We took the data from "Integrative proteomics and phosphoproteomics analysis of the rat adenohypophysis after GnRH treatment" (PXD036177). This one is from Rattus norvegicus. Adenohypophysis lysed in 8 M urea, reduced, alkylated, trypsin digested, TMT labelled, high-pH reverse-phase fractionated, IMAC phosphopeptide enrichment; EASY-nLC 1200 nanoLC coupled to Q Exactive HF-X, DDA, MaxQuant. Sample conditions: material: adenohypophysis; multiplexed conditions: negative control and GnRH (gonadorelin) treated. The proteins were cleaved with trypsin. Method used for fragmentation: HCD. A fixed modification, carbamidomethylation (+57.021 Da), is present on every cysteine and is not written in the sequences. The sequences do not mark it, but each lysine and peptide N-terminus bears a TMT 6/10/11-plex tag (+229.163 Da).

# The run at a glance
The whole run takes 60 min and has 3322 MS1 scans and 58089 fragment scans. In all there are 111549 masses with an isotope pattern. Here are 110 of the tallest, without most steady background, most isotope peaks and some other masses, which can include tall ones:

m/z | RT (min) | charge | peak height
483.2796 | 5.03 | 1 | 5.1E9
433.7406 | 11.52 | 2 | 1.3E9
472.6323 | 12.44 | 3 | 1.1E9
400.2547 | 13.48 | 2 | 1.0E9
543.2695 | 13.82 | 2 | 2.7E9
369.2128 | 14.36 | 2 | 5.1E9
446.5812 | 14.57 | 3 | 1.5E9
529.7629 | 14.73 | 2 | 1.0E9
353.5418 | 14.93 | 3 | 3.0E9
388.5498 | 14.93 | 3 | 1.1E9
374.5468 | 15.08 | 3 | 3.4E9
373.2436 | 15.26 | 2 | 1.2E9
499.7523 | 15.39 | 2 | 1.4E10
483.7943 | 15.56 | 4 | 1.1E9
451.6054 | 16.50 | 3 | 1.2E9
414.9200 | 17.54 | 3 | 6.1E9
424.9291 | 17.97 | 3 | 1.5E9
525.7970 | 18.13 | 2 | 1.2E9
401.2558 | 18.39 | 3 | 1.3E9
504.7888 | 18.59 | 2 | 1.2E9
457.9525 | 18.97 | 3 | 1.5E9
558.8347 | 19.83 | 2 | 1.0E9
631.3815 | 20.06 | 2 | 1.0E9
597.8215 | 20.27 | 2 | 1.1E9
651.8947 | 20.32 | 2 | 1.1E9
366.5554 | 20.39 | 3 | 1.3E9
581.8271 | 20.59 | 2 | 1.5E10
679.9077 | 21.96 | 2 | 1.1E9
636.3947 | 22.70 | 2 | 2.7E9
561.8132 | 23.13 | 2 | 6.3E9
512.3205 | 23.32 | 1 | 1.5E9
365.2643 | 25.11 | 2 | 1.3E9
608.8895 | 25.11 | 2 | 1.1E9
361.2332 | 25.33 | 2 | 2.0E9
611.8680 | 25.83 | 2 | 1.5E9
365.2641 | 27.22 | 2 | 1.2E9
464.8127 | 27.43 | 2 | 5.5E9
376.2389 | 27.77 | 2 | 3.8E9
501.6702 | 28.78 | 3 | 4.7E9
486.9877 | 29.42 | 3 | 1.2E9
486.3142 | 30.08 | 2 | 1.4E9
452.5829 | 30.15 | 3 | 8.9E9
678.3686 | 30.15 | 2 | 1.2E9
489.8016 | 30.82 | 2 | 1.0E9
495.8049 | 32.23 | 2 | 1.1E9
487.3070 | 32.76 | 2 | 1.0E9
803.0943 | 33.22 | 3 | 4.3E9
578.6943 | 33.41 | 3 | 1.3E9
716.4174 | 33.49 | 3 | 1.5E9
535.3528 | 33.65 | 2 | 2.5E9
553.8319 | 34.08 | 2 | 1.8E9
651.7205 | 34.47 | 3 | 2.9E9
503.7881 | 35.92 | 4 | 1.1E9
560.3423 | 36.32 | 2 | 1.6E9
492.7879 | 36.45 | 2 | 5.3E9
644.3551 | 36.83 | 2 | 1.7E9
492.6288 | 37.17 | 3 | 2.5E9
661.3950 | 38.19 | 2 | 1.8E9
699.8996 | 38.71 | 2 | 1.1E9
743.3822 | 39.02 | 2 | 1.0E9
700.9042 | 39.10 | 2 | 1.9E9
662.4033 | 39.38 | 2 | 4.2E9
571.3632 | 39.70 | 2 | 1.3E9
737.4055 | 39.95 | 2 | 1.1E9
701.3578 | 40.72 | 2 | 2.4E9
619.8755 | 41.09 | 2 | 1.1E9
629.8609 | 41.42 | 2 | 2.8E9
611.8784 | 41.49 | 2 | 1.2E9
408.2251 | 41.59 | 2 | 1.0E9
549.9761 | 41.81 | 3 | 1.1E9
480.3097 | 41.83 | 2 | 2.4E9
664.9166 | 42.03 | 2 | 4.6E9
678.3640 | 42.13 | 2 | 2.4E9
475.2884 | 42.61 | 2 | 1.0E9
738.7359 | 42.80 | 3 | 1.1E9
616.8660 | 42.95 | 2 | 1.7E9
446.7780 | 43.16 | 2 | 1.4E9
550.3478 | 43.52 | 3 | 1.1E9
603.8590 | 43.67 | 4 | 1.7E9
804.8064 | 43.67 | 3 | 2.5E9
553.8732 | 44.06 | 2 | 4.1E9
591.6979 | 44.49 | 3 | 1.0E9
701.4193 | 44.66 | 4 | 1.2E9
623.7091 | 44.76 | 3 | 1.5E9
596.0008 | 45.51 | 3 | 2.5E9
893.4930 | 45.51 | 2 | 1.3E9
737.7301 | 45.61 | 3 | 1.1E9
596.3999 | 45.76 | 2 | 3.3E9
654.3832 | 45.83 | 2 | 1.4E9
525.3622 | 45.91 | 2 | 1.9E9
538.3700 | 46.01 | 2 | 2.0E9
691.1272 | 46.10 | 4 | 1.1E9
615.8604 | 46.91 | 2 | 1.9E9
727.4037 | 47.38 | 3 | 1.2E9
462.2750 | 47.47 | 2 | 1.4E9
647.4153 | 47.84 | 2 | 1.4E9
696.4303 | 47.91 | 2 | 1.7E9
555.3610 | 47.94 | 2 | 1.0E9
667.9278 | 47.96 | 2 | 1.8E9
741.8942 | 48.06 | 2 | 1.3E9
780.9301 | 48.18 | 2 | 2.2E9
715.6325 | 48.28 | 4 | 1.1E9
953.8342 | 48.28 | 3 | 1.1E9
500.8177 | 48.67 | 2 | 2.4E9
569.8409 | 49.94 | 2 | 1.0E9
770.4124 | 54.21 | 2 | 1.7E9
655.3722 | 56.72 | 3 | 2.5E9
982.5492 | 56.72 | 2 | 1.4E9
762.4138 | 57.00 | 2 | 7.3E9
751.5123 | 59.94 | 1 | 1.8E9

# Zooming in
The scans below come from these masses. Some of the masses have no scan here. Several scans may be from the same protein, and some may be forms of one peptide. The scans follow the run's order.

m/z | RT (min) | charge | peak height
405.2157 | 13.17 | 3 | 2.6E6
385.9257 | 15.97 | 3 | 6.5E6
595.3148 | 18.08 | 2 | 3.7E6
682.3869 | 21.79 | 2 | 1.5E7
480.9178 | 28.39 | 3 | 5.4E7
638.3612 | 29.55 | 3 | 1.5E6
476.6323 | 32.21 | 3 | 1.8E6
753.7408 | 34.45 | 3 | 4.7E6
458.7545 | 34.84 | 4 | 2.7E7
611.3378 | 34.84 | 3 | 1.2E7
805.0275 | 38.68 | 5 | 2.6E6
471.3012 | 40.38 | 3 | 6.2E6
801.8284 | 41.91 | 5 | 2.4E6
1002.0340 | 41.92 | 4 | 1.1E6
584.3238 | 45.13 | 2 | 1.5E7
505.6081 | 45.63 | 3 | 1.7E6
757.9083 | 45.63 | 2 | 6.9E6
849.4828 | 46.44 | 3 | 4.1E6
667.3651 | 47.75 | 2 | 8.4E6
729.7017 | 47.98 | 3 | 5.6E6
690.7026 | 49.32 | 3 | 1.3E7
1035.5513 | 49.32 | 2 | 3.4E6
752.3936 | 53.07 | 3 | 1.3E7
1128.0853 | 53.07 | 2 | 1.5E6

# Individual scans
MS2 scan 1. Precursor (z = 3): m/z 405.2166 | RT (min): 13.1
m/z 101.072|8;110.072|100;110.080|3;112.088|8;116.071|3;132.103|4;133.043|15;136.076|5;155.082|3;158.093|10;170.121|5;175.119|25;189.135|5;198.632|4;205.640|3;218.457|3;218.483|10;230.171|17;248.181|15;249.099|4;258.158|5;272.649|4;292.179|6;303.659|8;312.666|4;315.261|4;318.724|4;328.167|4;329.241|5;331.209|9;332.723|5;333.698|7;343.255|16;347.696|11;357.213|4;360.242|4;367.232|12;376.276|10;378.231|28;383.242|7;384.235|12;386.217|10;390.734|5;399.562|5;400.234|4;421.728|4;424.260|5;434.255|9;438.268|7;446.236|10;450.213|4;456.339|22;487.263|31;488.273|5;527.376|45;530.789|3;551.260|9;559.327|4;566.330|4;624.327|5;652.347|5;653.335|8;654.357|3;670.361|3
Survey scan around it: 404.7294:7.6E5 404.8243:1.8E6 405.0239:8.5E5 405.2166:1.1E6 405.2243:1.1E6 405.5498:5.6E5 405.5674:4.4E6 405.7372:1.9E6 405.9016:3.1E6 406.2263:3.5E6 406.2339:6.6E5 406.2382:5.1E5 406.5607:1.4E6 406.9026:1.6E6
Suggested sequence: HCQLDVGR
Reliability: 98%
Identified fragments: 175.119 y1, 331.209 y3, 446.236 y4, 559.327 y5, 367.232 b1, 328.167 b3 2+, 158.093 y1-NH3, 670.361 y6-NH3, 101.072 Q immonium, 110.072 H immonium, 112.088 R-NH3 immonium, 133.043 C(cam) immonium, 230.171 tag ion

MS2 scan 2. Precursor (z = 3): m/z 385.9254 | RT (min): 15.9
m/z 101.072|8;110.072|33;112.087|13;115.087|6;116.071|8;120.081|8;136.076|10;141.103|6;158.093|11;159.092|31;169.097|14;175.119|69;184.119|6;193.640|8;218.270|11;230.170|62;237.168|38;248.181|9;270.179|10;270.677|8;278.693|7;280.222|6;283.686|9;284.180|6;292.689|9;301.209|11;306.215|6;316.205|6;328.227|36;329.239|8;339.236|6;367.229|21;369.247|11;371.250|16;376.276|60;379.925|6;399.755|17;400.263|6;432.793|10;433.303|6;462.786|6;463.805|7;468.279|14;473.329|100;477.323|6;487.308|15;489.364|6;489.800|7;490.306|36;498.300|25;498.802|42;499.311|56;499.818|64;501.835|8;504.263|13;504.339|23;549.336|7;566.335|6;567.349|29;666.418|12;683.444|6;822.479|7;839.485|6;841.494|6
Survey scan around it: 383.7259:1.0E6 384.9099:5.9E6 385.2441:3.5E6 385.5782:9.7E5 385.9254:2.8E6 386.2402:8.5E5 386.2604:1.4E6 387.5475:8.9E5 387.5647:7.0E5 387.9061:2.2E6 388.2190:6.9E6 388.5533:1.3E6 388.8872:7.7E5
Suggested sequence: unidentified

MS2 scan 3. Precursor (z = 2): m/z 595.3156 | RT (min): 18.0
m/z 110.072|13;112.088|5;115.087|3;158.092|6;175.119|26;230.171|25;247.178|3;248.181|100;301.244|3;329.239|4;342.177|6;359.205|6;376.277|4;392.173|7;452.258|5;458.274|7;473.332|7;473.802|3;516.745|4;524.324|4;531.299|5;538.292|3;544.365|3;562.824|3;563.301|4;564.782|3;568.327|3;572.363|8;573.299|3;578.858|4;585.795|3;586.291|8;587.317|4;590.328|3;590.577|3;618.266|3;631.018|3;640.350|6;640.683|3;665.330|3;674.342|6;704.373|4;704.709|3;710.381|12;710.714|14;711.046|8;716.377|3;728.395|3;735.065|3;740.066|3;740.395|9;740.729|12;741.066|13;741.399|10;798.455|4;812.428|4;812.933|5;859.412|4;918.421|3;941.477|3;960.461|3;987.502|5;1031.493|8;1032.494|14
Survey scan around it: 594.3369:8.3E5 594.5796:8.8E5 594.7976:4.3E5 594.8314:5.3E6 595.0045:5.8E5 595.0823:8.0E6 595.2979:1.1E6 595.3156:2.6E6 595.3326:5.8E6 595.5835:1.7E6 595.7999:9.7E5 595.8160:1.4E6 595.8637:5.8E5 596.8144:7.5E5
Suggested sequence: TAGLPEGCR
Reliability: 90%
Identified fragments: 175.119 y1, 392.173 y3, 618.266 y5, 859.412 y8, 572.363 b4, 798.455 b6, 158.092 y1-NH3, 544.365 a4, 112.088 R-NH3 immonium, 230.171 tag ion

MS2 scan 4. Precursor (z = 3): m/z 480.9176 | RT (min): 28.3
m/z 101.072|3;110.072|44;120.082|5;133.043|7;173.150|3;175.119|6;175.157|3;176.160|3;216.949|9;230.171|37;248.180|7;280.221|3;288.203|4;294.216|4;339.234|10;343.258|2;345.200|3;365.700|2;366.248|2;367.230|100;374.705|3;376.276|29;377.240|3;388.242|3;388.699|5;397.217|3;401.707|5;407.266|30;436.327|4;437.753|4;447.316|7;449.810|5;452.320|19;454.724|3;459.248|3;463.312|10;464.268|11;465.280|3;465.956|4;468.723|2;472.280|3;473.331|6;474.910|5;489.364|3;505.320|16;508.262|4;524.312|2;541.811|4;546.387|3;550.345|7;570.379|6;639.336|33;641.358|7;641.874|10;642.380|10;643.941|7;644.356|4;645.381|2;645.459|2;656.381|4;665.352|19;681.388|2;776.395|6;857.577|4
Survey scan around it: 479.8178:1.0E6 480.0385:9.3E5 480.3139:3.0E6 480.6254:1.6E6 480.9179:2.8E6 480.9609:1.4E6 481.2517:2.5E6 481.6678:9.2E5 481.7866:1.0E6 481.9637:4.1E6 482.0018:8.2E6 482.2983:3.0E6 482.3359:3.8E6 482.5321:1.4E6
Suggested sequence: FFDHCEK
Reliability: 99%
Identified fragments: 376.276 y1, 505.320 y2, 665.352 y3, 401.707 y4 2+, 377.240 b1, 524.312 b2, 639.336 b3, 776.395 b4, 388.699 b4 2+, 474.910 parent-H2O 3+, 110.072 H immonium, 120.082 F immonium, 133.043 C(cam) immonium, 230.171 tag ion

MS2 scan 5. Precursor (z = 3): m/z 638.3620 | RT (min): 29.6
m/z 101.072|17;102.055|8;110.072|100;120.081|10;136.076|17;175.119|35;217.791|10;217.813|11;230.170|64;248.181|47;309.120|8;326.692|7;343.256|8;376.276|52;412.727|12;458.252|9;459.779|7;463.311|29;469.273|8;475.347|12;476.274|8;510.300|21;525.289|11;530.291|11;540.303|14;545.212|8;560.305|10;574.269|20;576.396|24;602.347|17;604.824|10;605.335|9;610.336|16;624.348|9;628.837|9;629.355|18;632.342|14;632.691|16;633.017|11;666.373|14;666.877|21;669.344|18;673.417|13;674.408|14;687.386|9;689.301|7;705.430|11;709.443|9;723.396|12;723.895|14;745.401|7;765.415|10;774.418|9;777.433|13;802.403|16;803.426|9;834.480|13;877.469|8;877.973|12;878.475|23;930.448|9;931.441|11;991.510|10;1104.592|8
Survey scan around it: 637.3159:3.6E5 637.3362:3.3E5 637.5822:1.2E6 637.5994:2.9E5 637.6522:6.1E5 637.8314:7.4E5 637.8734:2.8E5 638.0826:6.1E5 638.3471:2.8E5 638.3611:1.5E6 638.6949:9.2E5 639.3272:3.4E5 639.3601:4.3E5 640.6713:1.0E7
Suggested sequence: RHELWQEELSK
Reliability: 99%
Identified fragments: 376.276 y1, 463.311 y2, 576.396 y3, 705.430 y4, 834.480 y5, 326.692 b3 2+, 476.274 b5 2+, 540.303 b6 2+, 604.824 b7 2+, 669.344 b8 2+, 632.691 parent-NH3 3+, 101.072 Q immonium, 102.055 E immonium, 110.072 H immonium, 230.170 tag ion

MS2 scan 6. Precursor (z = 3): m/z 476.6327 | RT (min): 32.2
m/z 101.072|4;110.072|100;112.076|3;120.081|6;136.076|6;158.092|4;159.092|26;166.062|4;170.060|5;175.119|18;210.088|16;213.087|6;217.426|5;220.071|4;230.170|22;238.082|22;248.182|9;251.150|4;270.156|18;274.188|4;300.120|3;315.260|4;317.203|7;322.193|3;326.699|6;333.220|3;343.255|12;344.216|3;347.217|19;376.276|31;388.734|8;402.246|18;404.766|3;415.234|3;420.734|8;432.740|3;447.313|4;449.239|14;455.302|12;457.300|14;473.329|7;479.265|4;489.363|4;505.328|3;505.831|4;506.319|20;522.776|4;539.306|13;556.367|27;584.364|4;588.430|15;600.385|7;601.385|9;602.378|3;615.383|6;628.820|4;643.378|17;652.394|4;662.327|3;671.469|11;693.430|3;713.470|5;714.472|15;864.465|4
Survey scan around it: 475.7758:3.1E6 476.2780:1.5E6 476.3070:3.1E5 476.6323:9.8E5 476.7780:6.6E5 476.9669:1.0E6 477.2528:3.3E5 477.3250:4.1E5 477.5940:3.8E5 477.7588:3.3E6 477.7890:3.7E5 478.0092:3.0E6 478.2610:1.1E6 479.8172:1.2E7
Suggested sequence: NIVHM[Oxidation]LVK
Reliability: 99%
Identified fragments: 376.276 y1, 588.430 y3, 344.216 b1, 457.300 b2, 556.367 b3, 693.430 b4, 347.217 b4 2+, 420.734 b5 2+, 671.469 y4-CH4SO, 455.302 parent-CH4SO 3+, 110.072 H immonium, 230.170 tag ion

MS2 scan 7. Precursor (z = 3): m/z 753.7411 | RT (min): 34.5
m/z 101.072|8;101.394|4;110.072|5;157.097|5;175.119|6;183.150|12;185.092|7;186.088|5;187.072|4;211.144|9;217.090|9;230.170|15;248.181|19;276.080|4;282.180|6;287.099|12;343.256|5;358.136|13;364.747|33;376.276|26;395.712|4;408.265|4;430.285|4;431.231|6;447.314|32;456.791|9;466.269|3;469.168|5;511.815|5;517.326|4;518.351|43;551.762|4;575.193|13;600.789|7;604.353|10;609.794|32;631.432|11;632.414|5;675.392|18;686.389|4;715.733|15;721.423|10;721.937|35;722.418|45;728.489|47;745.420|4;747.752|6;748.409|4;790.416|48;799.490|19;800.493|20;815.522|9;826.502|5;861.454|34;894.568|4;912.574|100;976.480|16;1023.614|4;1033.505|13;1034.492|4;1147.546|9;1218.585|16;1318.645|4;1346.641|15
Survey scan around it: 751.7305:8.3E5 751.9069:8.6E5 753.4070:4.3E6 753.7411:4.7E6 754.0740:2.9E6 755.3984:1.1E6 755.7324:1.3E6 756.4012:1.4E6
Suggested sequence: LSSSADAN[Deamidated]GNAQPSPLAAK isolated at M+1
Reliability: 90%
Identified fragments: 376.276 y1, 447.314 y2, 518.351 y3, 631.432 y4, 728.489 y5, 364.747 y5 2+, 815.522 y6, 408.265 y6 2+, 912.574 y7, 456.791 y7 2+, 343.256 b1, 430.285 b2, 604.353 b4, 675.392 b5, 790.416 b6, 861.454 b7, 976.480 b8, 1033.505 b9, 1147.546 b10, 1218.585 b11, 1346.641 b12, 894.568 y7-H2O, 1023.614 y8-NH3, 511.815 y8-H2O 2+, 1318.645 a12, 157.097 int. PS-CO, 183.150 int. PL-CO, 185.092 int. PS, 186.088 int. NA, 187.072 int. AD, 211.144 int. PL, 282.180 int. PLA, 287.099 int. N[Deamidated]GN, 358.136 int. AN[Deamidated]GN, 466.269 int. PSPLA, 101.072 Q immonium, 230.170 tag ion

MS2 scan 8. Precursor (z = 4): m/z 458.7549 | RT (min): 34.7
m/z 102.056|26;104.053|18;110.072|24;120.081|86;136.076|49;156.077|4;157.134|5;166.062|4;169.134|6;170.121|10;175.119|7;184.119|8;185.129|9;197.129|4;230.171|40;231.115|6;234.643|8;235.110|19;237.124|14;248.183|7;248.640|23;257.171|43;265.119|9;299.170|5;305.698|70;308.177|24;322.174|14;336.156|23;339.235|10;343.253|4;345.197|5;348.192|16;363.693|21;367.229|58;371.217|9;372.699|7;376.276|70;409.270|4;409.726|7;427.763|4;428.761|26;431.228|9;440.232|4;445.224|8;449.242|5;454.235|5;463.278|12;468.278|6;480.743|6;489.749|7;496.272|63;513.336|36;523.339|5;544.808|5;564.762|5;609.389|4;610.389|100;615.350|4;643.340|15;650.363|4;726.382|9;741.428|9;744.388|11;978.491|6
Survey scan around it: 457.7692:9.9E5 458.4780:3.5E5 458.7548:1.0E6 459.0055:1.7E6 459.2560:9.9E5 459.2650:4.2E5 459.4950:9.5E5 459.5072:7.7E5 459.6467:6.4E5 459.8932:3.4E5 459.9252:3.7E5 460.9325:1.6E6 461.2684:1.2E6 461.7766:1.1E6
Suggested sequence: HEFTYALMPHK
Reliability: 99%
Identified fragments: 376.276 y1, 513.336 y2, 257.171 y2 2+, 610.389 y3, 305.698 y3 2+, 741.428 y4, 371.217 y4 2+, 427.763 y5 2+, 463.278 y6 2+, 544.808 y7 2+, 367.229 b1, 184.119 b1 2+, 496.272 b2, 248.640 b2 2+, 643.340 b3, 322.174 b3 2+, 744.388 b4, 372.699 b4 2+, 978.491 b6, 489.749 b6 2+, 726.382 b4-H2O, 363.693 b4-H2O 2+, 445.224 b5-H2O 2+, 480.743 b6-H2O 2+, 339.235 a1, 468.278 a2, 615.350 a3, 157.134 int. AL-CO, 185.129 int. AL, 235.110 int. YA, 237.124 int. TY-CO, 265.119 int. TY, 336.156 int. TYA, 348.192 int. YAL, 449.242 int. TYAL, 102.056 E immonium, 104.053 M immonium, 110.072 H immonium, 120.081 F immonium, 136.076 Y immonium, 230.171 tag ion

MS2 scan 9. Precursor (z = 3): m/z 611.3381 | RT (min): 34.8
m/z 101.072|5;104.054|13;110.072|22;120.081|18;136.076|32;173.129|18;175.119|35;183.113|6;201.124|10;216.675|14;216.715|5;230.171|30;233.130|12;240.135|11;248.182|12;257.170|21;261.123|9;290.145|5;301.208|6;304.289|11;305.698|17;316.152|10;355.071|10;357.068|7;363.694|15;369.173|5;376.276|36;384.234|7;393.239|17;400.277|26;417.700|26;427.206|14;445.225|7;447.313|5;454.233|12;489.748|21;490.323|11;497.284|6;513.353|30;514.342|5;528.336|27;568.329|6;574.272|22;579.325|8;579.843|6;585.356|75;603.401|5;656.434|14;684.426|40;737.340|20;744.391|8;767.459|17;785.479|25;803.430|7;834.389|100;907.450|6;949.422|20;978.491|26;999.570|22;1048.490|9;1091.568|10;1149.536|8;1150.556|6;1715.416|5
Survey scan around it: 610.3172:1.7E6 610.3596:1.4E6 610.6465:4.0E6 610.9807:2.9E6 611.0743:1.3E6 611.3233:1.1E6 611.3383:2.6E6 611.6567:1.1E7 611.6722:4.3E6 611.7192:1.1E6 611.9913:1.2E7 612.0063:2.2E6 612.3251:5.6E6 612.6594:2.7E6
The same neutral mass as scan 8, in a different charge state and at about the same time. The peaks in common include scan 8's b4, b6, b6 2+, y1, y2 2+ and y3 2+.
Suggested sequence: HEFTYALMPHK
Reliability: 99%
Identified fragments: 376.276 y1, 257.170 y2 2+, 305.698 y3 2+, 744.391 b4, 907.450 b5, 454.233 b5 2+, 978.491 b6, 489.748 b6 2+, 1091.568 b7, 363.694 b4-H2O 2+, 445.225 b5-H2O 2+, 104.054 M immonium, 110.072 H immonium, 120.081 F immonium, 136.076 Y immonium, 230.171 tag ion
Probable co-eluting peptide: AVQGVTVDPYFHDR [z=3] - 175.119 y1, 290.145 y2, 400.277 b2, 427.206 y3, 528.336 b3, 574.272 y4, 585.356 b4, 684.426 b5, 737.340 y5, 834.389 y6, 949.422 y7, 999.570 b8, 1048.490 y8, 1149.536 y9

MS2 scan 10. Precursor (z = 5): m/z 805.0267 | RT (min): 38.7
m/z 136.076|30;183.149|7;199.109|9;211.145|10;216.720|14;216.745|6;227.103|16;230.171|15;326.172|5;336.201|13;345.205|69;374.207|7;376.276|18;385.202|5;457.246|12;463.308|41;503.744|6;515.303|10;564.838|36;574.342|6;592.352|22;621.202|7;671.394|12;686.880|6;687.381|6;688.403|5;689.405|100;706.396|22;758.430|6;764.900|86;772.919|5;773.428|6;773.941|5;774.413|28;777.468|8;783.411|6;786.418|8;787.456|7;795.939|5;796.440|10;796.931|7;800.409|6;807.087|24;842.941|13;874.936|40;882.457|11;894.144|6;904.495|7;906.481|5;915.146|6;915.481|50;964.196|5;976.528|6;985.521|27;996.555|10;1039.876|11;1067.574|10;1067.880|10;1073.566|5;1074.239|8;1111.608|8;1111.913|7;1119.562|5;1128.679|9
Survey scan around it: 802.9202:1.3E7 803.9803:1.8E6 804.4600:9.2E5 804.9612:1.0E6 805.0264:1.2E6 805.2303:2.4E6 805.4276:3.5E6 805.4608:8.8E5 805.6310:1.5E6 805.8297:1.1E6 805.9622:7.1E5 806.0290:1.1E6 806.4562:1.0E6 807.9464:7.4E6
Suggested sequence: ESKPEVPM[Oxidation]CTDPESKPEVPLYTNPESK
Reliability: 99%
Identified fragments: 376.276 y1, 463.308 y2, 592.352 y3, 689.405 y4, 345.205 y4 2+, 904.495 y6, 515.303 b5 2+, 1128.679 b6, 564.838 b6 2+, 686.880 b8 2+, 874.936 b11 2+, 807.087 b15 3+, 882.457 b17 3+, 915.481 b18 3+, 985.521 b20 3+, 1039.876 b21 3+, 1073.566 b22 3+, 574.342 y3-H2O, 671.394 y4-H2O, 336.201 y4-H2O 2+, 786.418 y5-NH3, 183.149 int. PL-CO, 199.109 int. PE-CO, 211.145 int. PL, 227.103 int. PE, 326.172 int. PEV, 374.207 int. PLY, 621.202 int. PM[Oxidation]CTD, 136.076 Y immonium, 230.171 tag ion, 687.381 b8 2+ iso1

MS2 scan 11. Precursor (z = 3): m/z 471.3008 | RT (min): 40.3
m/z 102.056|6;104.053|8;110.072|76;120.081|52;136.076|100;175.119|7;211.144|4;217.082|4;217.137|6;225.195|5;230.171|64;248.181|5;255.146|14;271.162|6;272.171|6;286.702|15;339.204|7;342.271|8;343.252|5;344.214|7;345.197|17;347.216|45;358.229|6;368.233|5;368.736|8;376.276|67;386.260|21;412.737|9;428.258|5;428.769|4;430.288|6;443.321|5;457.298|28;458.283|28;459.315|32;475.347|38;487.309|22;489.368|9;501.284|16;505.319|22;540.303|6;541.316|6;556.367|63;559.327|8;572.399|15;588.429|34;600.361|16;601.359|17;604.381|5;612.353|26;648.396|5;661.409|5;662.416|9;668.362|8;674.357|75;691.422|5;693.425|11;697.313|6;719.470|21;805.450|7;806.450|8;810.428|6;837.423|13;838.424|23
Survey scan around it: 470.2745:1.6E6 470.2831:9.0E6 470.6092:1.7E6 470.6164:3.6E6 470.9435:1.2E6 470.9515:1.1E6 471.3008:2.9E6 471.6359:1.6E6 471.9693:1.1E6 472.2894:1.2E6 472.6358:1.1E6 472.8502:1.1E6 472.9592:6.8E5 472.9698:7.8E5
Relative to scan 6, this peptide measures about 16.00 Da lighter. The peaks in common include that scan's b1, b2, b3, b4, b4 2+, y1 and y3. Shifted by that mass, divided by the ion's charge: that scan's b5 2+ to 412.737.
Suggested sequence: NIVHMLVK
Reliability: 99%
Identified fragments: 376.276 y1, 475.347 y2, 588.429 y3, 719.470 y4, 428.769 y5 2+, 344.214 b1, 457.298 b2, 556.367 b3, 693.425 b4, 347.216 b4 2+, 412.737 b5 2+, 806.450 b5-H2O, 104.053 M immonium, 110.072 H immonium, 230.171 tag ion

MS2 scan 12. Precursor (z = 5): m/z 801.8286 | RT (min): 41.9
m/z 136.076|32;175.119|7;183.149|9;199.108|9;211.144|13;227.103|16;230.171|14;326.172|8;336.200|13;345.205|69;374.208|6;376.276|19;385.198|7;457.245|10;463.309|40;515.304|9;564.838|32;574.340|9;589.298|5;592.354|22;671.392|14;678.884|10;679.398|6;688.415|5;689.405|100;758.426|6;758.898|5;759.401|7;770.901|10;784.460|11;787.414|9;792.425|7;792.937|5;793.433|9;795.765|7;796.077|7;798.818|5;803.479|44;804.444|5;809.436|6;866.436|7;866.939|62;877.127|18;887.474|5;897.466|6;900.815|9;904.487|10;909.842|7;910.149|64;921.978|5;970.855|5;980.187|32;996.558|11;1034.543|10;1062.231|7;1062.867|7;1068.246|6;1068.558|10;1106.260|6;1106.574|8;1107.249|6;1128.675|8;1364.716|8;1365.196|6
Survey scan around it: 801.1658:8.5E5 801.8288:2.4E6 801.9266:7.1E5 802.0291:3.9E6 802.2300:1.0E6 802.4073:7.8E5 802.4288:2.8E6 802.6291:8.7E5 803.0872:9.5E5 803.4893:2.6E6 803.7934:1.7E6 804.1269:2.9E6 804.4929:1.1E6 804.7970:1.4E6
Relative to scan 10, the neutral mass is about 15.99 Da lighter. Recurring here: scan 10's b6, b6 2+, y1, y2, y3, y4, y4 2+ and y6. Shifted by that mass, divided by the ion's charge: scan 10's b8 2+ to 678.884, b11 2+ to 866.939, b17 3+ to 877.127, b18 3+ to 910.149, b20 3+ to 980.187.
Suggested sequence: ESKPEVPMCTDPESKPEVPLYTNPESK
Reliability: 99%
Identified fragments: 376.276 y1, 463.309 y2, 592.354 y3, 689.405 y4, 345.205 y4 2+, 904.487 y6, 758.426 y16 3+, 515.304 b5 2+, 1128.675 b6, 564.838 b6 2+, 678.884 b8 2+, 758.898 b9 2+, 809.436 b10 2+, 866.939 b11 2+, 877.127 b17 3+, 1364.716 b18 2+, 910.149 b18 3+, 980.187 b20 3+, 1034.543 b21 3+, 1068.246 b22 3+, 1106.260 b23 3+, 574.340 y3-H2O, 671.392 y4-H2O, 336.200 y4-H2O 2+, 887.474 y6-NH3, 792.937 y12-H2O 2+, 793.433 y12-NH3 2+, 183.149 int. PL-CO, 199.108 int. PE-CO, 211.144 int. PL, 227.103 int. PE, 326.172 int. PEV, 374.208 int. PLY, 589.298 int. PLYTN, 136.076 Y immonium, 230.171 tag ion, 759.401 b9 2+ iso1

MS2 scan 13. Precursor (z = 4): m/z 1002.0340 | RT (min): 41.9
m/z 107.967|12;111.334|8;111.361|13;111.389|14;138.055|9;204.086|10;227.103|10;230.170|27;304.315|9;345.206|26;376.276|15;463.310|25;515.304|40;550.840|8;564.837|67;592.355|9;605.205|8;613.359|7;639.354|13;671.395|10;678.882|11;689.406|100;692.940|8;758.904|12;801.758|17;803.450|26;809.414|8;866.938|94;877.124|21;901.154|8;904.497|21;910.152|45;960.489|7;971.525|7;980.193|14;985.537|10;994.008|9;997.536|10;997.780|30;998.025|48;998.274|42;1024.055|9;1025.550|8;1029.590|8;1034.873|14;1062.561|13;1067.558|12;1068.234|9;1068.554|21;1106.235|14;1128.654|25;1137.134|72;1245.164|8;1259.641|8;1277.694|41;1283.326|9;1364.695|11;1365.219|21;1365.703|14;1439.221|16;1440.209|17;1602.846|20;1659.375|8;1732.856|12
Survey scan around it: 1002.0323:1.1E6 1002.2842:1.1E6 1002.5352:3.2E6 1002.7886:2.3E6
The same neutral mass as scan 12, at another charge and at about the same time. The peaks in common include that scan's b22 3+, b23 3+, y1, y2, y3, y4, y4 2+ and y6.
Suggested sequence: ESKPEVPMCTDPESKPEVPLYTNPESK
Reliability: 99%
Identified fragments: 376.276 y1, 463.310 y2, 592.355 y3, 689.406 y4, 345.206 y4 2+, 803.450 y5, 904.497 y6, 1067.558 y7, 1277.694 y9, 639.354 y9 2+, 1602.846 y12, 1137.134 y16 2+, 1245.164 y18 2+, 1439.221 y21 2+, 1029.590 b5, 515.304 b5 2+, 1128.654 b6, 564.837 b6 2+, 613.359 b7 2+, 678.882 b8 2+, 758.904 b9 2+, 809.414 b10 2+, 1732.856 b11, 866.938 b11 2+, 801.758 b15 3+, 877.124 b17 3+, 1364.695 b18 2+, 910.152 b18 3+, 980.193 b20 3+, 1068.234 b22 3+, 1106.235 b23 3+, 671.395 y4-H2O, 997.536 parent-H2O 4+, 997.780 parent-NH3 4+, 227.103 int. PE, 605.205 int. PMCTD, 230.170 tag ion, 998.025 parent-NH3 4+ iso1, 998.274 parent-NH3 4+ iso2

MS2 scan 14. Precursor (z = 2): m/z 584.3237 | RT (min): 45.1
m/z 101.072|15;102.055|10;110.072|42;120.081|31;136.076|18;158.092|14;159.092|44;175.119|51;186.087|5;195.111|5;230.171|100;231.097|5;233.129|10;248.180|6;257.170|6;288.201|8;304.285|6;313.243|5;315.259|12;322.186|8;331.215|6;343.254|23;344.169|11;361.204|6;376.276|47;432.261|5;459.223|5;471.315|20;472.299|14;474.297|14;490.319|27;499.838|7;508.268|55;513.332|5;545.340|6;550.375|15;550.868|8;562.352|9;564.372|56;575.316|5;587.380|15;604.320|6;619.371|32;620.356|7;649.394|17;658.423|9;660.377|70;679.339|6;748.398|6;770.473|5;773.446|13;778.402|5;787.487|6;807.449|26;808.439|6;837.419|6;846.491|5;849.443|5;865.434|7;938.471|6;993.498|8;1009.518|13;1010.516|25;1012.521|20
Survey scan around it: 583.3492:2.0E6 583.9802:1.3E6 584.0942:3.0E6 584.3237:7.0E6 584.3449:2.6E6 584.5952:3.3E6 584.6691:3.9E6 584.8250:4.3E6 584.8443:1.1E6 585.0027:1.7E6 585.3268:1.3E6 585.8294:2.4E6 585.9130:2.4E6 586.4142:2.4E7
Suggested sequence: TTLDFWR
Reliability: 98%
Identified fragments: 175.119 y1, 361.204 y2, 508.268 y3, 837.419 y6, 331.215 b1, 432.261 b2, 545.340 b3, 660.377 b4, 807.449 b5, 158.092 y1-NH3, 344.169 y2-NH3, 575.316 parent-H2O 2+, 120.081 F immonium, 159.092 W immonium, 230.171 tag ion

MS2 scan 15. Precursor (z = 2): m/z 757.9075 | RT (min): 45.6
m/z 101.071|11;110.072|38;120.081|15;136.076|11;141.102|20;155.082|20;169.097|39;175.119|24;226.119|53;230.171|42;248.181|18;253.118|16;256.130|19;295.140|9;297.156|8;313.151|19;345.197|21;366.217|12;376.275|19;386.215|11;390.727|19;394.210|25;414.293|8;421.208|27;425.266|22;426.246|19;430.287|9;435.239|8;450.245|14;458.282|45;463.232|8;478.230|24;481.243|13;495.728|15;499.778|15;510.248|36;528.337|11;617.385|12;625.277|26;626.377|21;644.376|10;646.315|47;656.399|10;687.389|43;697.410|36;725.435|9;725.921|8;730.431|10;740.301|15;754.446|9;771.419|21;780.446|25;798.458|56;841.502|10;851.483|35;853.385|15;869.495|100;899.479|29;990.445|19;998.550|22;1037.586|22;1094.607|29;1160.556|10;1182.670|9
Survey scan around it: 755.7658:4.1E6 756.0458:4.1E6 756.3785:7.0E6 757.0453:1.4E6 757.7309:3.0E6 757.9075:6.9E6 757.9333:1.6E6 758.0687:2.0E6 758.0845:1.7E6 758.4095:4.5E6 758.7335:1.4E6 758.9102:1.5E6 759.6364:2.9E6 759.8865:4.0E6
Suggested sequence: DLPAATAPAGPASF
Reliability: 99%
Identified fragments: 253.118 y2, 421.208 y4, 478.230 y5, 646.315 y7, 345.197 b1, 458.282 b2, 626.377 b4, 697.410 b5, 798.458 b6, 869.495 b7, 1037.586 b9, 1094.607 b10, 780.446 b6-H2O, 851.483 b7-H2O, 430.287 a2, 841.502 a7, 226.119 int. PAG, 256.130 int. PAS, 297.156 int. APAG, 313.151 int. GPAS, 394.210 int. PAGPA, 481.243 int. PAGPAS, 120.081 F immonium, 230.171 tag ion

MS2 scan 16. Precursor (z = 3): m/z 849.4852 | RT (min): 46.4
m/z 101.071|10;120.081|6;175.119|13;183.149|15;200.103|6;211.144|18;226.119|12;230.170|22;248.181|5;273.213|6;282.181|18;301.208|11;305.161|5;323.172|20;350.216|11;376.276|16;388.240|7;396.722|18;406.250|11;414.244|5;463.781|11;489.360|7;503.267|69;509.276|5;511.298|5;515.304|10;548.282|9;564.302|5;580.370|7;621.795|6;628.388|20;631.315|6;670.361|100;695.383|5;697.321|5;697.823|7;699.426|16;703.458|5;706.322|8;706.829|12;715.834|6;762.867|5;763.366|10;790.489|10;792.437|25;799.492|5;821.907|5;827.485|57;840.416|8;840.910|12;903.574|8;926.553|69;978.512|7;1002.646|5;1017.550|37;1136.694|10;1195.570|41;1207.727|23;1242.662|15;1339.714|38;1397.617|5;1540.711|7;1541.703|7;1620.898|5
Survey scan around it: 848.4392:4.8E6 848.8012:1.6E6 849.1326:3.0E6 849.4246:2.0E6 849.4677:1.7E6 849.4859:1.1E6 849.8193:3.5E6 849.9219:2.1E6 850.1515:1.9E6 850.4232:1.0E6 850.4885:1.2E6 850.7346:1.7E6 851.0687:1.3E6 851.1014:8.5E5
Suggested sequence: EGVLAQVPLAPPQPGAPPSPAPAR
Reliability: 99%
Identified fragments: 175.119 y1, 414.244 y4, 511.298 y5, 695.383 y7, 792.437 y8, 396.722 y8 2+, 1017.550 y11, 509.276 y11 2+, 1242.662 y13, 1339.714 y14, 670.361 y14 2+, 1620.898 y17, 515.304 b3, 628.388 b4, 699.426 b5, 827.485 b6, 926.553 b7, 1136.694 b9, 1207.727 b10, 564.302 y12-H2O 2+, 388.240 a2, 799.492 a6, 183.149 int. PL-CO, 200.103 int. AQ, 211.144 int. PL, 226.119 int. PQ, 282.181 int. PLA, 323.172 int. PPQ, 548.282 int. PPQPGA, 101.071 Q immonium, 230.170 tag ion
Probable co-eluting peptide: DNPHFQSGETSIVISDVLK [z=3] - 376.276 y1, 489.360 y2, 703.458 y4, 790.489 y5, 840.416 b5, 903.574 y6, 1002.646 y7

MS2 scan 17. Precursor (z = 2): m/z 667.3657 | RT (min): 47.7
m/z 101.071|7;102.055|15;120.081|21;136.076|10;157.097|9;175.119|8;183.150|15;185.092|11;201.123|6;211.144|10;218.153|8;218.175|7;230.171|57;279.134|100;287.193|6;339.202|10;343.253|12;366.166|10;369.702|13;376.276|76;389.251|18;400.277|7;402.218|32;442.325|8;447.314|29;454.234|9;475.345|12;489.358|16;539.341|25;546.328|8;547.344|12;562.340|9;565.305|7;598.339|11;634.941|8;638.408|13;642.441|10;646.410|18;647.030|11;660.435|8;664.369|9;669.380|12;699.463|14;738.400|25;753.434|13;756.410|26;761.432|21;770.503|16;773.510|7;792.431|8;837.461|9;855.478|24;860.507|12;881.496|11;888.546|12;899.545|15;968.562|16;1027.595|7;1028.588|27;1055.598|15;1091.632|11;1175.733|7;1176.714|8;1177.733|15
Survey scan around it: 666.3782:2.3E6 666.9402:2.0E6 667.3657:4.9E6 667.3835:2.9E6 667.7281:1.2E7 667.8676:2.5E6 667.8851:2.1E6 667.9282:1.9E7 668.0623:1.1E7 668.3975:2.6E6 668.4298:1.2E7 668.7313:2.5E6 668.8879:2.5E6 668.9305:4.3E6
Suggested sequence: GDPVASVLSPY
Reliability: 99%
Identified fragments: 279.134 y2, 366.166 y3, 287.193 b1, 402.218 b2, 598.339 b4, 669.380 b5, 756.410 b6, 855.478 b7, 968.562 b8, 1055.598 b9, 738.400 b6-H2O, 837.461 b7-H2O, 1027.595 a9, 136.076 Y immonium, 230.171 tag ion

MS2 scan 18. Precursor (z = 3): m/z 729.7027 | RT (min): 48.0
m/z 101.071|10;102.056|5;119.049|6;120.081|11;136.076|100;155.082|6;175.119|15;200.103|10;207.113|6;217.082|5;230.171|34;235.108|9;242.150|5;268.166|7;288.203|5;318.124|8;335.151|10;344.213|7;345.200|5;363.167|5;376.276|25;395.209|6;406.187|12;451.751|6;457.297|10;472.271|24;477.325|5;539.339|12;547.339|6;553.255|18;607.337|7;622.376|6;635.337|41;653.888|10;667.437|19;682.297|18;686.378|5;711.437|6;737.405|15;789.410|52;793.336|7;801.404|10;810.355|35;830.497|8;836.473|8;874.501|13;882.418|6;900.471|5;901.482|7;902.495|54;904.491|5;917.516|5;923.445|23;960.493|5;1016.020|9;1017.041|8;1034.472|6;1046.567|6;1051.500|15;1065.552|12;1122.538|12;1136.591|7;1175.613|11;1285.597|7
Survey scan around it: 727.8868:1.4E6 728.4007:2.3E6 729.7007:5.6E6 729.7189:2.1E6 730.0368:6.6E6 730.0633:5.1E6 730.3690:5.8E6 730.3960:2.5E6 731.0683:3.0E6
Suggested sequence: NQYPGLYAQLQEFACR
Reliability: 99%
Identified fragments: 175.119 y1, 335.151 y2, 406.187 y3, 553.255 y4, 682.297 y5, 810.355 y6, 923.445 y7, 1051.500 y8, 1122.538 y9, 1285.597 y10, 344.213 b1, 472.271 b2, 635.337 b3, 789.410 b5, 902.495 b6, 1065.552 b7, 1136.591 b8, 318.124 y2-NH3, 793.336 y6-NH3, 1034.472 y8-NH3, 607.337 a3, 874.501 a6, 155.082 int. PG, 200.103 int. AQ, 207.113 int. YA-CO, 235.108 int. YA, 242.150 int. QL, 268.166 int. PGL, 363.167 int. YAQ, 101.071 Q immonium, 102.056 E immonium, 120.081 F immonium, 136.076 Y immonium, 230.171 tag ion
Probable co-eluting peptide: NLPIYSEEIVDM[Oxidation]YK [z=3] - 376.276 y1, 457.297 b2, 539.339 y2, 667.437 b4, 686.378 y3, 801.404 y4, 830.497 b5, 900.471 y5, 1046.567 b7, 1175.613 b8

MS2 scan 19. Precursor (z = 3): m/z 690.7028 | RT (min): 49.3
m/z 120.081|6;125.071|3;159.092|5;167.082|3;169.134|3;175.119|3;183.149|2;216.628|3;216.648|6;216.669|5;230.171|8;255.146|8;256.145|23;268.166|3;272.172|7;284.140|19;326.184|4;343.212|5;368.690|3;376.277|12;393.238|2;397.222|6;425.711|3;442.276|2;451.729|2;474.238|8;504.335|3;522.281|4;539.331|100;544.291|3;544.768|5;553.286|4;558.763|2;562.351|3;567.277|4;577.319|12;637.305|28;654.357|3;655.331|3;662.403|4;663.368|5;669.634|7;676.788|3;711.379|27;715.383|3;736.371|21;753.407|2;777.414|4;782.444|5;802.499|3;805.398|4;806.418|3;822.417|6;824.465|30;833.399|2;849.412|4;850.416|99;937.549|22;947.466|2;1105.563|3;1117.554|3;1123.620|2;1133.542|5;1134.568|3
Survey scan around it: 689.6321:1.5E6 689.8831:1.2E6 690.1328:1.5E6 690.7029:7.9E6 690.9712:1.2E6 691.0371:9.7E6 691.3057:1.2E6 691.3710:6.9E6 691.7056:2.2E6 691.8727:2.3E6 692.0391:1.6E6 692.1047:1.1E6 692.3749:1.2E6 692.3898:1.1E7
Suggested sequence: YEDVNPWLLGDPVAPR
Reliability: 99%
Identified fragments: 175.119 y1, 272.172 y2, 343.212 y3, 442.276 y4, 539.331 y5, 654.357 y6, 711.379 y7, 824.465 y8, 937.549 y9, 1123.620 y10, 393.238 b1, 522.281 b2, 637.305 b3, 736.371 b4, 850.416 b5, 947.466 b6, 1133.542 b7, 255.146 y2-NH3, 326.184 y3-NH3, 833.399 b5-NH3, 822.417 a5, 256.145 int. PW-CO, 268.166 int. PVA, 284.140 int. PW, 397.222 int. PWL, 159.092 W immonium, 230.171 tag ion

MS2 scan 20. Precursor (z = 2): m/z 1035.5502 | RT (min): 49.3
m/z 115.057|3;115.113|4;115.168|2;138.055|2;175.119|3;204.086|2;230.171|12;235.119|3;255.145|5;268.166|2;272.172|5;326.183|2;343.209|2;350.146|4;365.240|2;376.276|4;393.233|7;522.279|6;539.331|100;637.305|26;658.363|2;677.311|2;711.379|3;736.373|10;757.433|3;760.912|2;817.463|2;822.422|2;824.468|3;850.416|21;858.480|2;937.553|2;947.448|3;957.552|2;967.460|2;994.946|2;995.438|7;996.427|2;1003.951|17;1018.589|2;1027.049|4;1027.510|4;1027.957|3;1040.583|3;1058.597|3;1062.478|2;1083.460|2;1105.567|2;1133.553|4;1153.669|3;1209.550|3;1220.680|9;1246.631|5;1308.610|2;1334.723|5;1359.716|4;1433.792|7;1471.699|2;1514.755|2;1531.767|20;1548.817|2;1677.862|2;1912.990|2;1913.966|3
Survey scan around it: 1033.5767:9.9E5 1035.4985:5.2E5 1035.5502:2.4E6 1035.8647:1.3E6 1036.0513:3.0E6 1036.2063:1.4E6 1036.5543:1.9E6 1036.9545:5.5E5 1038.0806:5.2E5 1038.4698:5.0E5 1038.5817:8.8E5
The same neutral mass as scan 19, in a different charge state and at about the same time. Shared peaks include scan 19's b7, y1, y2, y3, y5, y7, y8 and y9.
Suggested sequence: YEDVNPWLLGDPVAPR
Reliability: 99%
Identified fragments: 175.119 y1, 272.172 y2, 343.209 y3, 539.331 y5, 711.379 y7, 824.468 y8, 937.553 y9, 1220.680 y11, 1334.723 y12, 1433.792 y13, 1548.817 y14, 1677.862 y15, 393.233 b1, 522.279 b2, 637.305 b3, 736.373 b4, 850.416 b5, 1133.553 b7, 1246.631 b8, 1359.716 b9, 1531.767 b11, 255.145 y2-NH3, 326.183 y3-NH3, 365.240 a1, 822.422 a5, 268.166 int. PVA, 230.171 tag ion

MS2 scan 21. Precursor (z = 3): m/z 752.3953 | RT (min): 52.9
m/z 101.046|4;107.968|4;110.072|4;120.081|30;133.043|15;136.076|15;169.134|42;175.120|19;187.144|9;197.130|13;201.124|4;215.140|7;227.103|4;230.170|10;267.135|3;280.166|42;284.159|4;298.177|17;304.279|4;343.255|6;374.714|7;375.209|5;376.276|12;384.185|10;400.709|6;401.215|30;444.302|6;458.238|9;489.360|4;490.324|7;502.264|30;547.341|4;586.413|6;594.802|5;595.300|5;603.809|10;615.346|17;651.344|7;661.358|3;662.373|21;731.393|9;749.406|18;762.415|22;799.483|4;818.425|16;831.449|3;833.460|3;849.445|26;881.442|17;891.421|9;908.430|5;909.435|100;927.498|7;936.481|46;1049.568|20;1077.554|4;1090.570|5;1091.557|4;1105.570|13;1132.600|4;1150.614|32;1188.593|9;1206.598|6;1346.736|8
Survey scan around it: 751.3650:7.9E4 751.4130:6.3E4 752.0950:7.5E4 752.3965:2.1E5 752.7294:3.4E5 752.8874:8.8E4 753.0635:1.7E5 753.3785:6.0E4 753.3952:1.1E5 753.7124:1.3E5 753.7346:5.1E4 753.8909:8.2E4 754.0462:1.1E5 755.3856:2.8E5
Suggested sequence: LFGDSCPVTLSSFLTPER
Reliability: 99%
Identified fragments: 175.120 y1, 401.215 y3, 502.264 y4, 615.346 y5, 762.415 y6, 849.445 y7, 936.481 y8, 1049.568 y9, 1150.614 y10, 1346.736 y12, 343.255 b1, 490.324 b2, 547.341 b3, 662.373 b4, 749.406 b5, 909.435 b6, 1206.598 b9, 384.185 y3-NH3, 1132.600 y10-H2O, 731.393 b5-H2O, 891.421 b6-H2O, 1188.593 b9-H2O, 881.442 a6, 169.134 int. PV-CO, 187.144 int. TL-CO, 197.130 int. PV, 201.124 int. VT, 215.140 int. TL, 227.103 int. PE, 280.166 int. PVT-H2O, 298.177 int. PVT, 120.081 F immonium, 133.043 C(cam) immonium, 230.170 tag ion

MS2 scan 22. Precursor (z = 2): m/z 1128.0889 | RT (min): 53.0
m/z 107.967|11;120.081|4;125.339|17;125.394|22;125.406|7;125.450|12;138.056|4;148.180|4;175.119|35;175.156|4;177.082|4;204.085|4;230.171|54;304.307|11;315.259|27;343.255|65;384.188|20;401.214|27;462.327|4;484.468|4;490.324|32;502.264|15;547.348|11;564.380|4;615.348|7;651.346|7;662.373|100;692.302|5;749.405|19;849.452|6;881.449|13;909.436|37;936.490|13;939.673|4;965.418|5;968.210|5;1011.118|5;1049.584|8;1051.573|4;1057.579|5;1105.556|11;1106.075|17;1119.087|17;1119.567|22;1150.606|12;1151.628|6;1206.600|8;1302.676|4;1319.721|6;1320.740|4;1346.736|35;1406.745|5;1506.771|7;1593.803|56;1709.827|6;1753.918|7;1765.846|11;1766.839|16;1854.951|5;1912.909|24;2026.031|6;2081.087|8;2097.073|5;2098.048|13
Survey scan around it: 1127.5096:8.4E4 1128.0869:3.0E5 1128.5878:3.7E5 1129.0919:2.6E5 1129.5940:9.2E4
The same neutral mass as scan 21, in a different charge state and at about the same time. The peaks in common include that scan's y1, y3, y4, y5, y7, y8, y10 and y12.
Suggested sequence: LFGDSCPVTLSSFLTPER
Reliability: 99%
Identified fragments: 175.119 y1, 401.214 y3, 502.264 y4, 615.348 y5, 849.452 y7, 936.490 y8, 1150.606 y10, 1346.736 y12, 1506.771 y13, 1593.803 y14, 1765.846 y16, 1912.909 y17, 343.255 b1, 490.324 b2, 547.348 b3, 662.373 b4, 749.405 b5, 909.436 b6, 1105.556 b8, 1206.600 b9, 1406.745 b11, 1753.918 b14, 1854.951 b15, 384.188 y3-NH3, 315.259 a1, 462.327 a2, 1119.087 parent-H2O 2+, 1119.567 parent-NH3 2+, 120.081 F immonium, 230.171 tag ion, 1766.839 y16 iso1

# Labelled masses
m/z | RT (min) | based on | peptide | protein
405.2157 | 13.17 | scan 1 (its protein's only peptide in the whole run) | HCQLDVGR | Trim46 (rests on one peptide)
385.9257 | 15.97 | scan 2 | unlabelled | -
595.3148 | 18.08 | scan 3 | TAGLPEGCR | Usp10
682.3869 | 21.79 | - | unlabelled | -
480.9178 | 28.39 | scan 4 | FFDHCEK | Minpp1
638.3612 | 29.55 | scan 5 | RHELWQEELSK | Kifap3
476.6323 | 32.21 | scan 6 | NIVHM[Oxidation]LVK | Kifap3
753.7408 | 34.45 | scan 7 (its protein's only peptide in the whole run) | LSSSADAN[Deamidated]GNAQPSPLAAK isolated at M+1 | RCG57450 (A6JH59) (rests on one peptide)
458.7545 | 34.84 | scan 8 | HEFTYALMPHK | Man2c1
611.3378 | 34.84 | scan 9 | HEFTYALMPHK | Man2c1
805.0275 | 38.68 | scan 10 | ESKPEVPM[Oxidation]CTDPESKPEVPLYTNPESK | Fam120b
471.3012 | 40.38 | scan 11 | NIVHMLVK | Kifap3
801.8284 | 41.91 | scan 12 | ESKPEVPMCTDPESKPEVPLYTNPESK | Fam120b
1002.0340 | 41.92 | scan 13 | ESKPEVPMCTDPESKPEVPLYTNPESK | Fam120b
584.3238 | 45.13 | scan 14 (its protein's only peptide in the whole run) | TTLDFWR | Tor1b (rests on one peptide)
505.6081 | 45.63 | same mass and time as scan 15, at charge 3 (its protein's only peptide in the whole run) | DLPAATAPAGPASF | Pgls (rests on one peptide)
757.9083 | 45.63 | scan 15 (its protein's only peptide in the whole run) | DLPAATAPAGPASF | Pgls (rests on one peptide)
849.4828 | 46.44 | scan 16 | EGVLAQVPLAPPQPGAPPSPAPAR | Prrc2a
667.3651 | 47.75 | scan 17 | GDPVASVLSPY | Minpp1
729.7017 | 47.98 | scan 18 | NQYPGLYAQLQEFACR | Man2c1
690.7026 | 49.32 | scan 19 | YEDVNPWLLGDPVAPR | Minpp1
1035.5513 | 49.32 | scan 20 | YEDVNPWLLGDPVAPR | Minpp1
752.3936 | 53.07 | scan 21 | LFGDSCPVTLSSFLTPER | Man2c1
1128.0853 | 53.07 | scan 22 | LFGDSCPVTLSSFLTPER | Man2c1

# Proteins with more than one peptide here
- Scans 4, 17, 19 and 20: 3 peptides of Multiple inositol polyphosphate phosphatase 1 (Minpp1, O35217). These scans cover residues 36-46, 53-68 and 222-228 of its 481 residues.
- Scans 5, 6 and 11: 2 peptides of Kinesin-associated protein 3 (Kifap3, A0A0G2K0P1). These scans cover residues 249-259 and 348-355 of its 838 residues.
- Scans 8, 9, 18, 21 and 22: 3 peptides of Alpha-mannosidase 2C1 (Man2c1, P21139). These scans cover residues 35-52, 307-322 and 902-912 of its 1040 residues.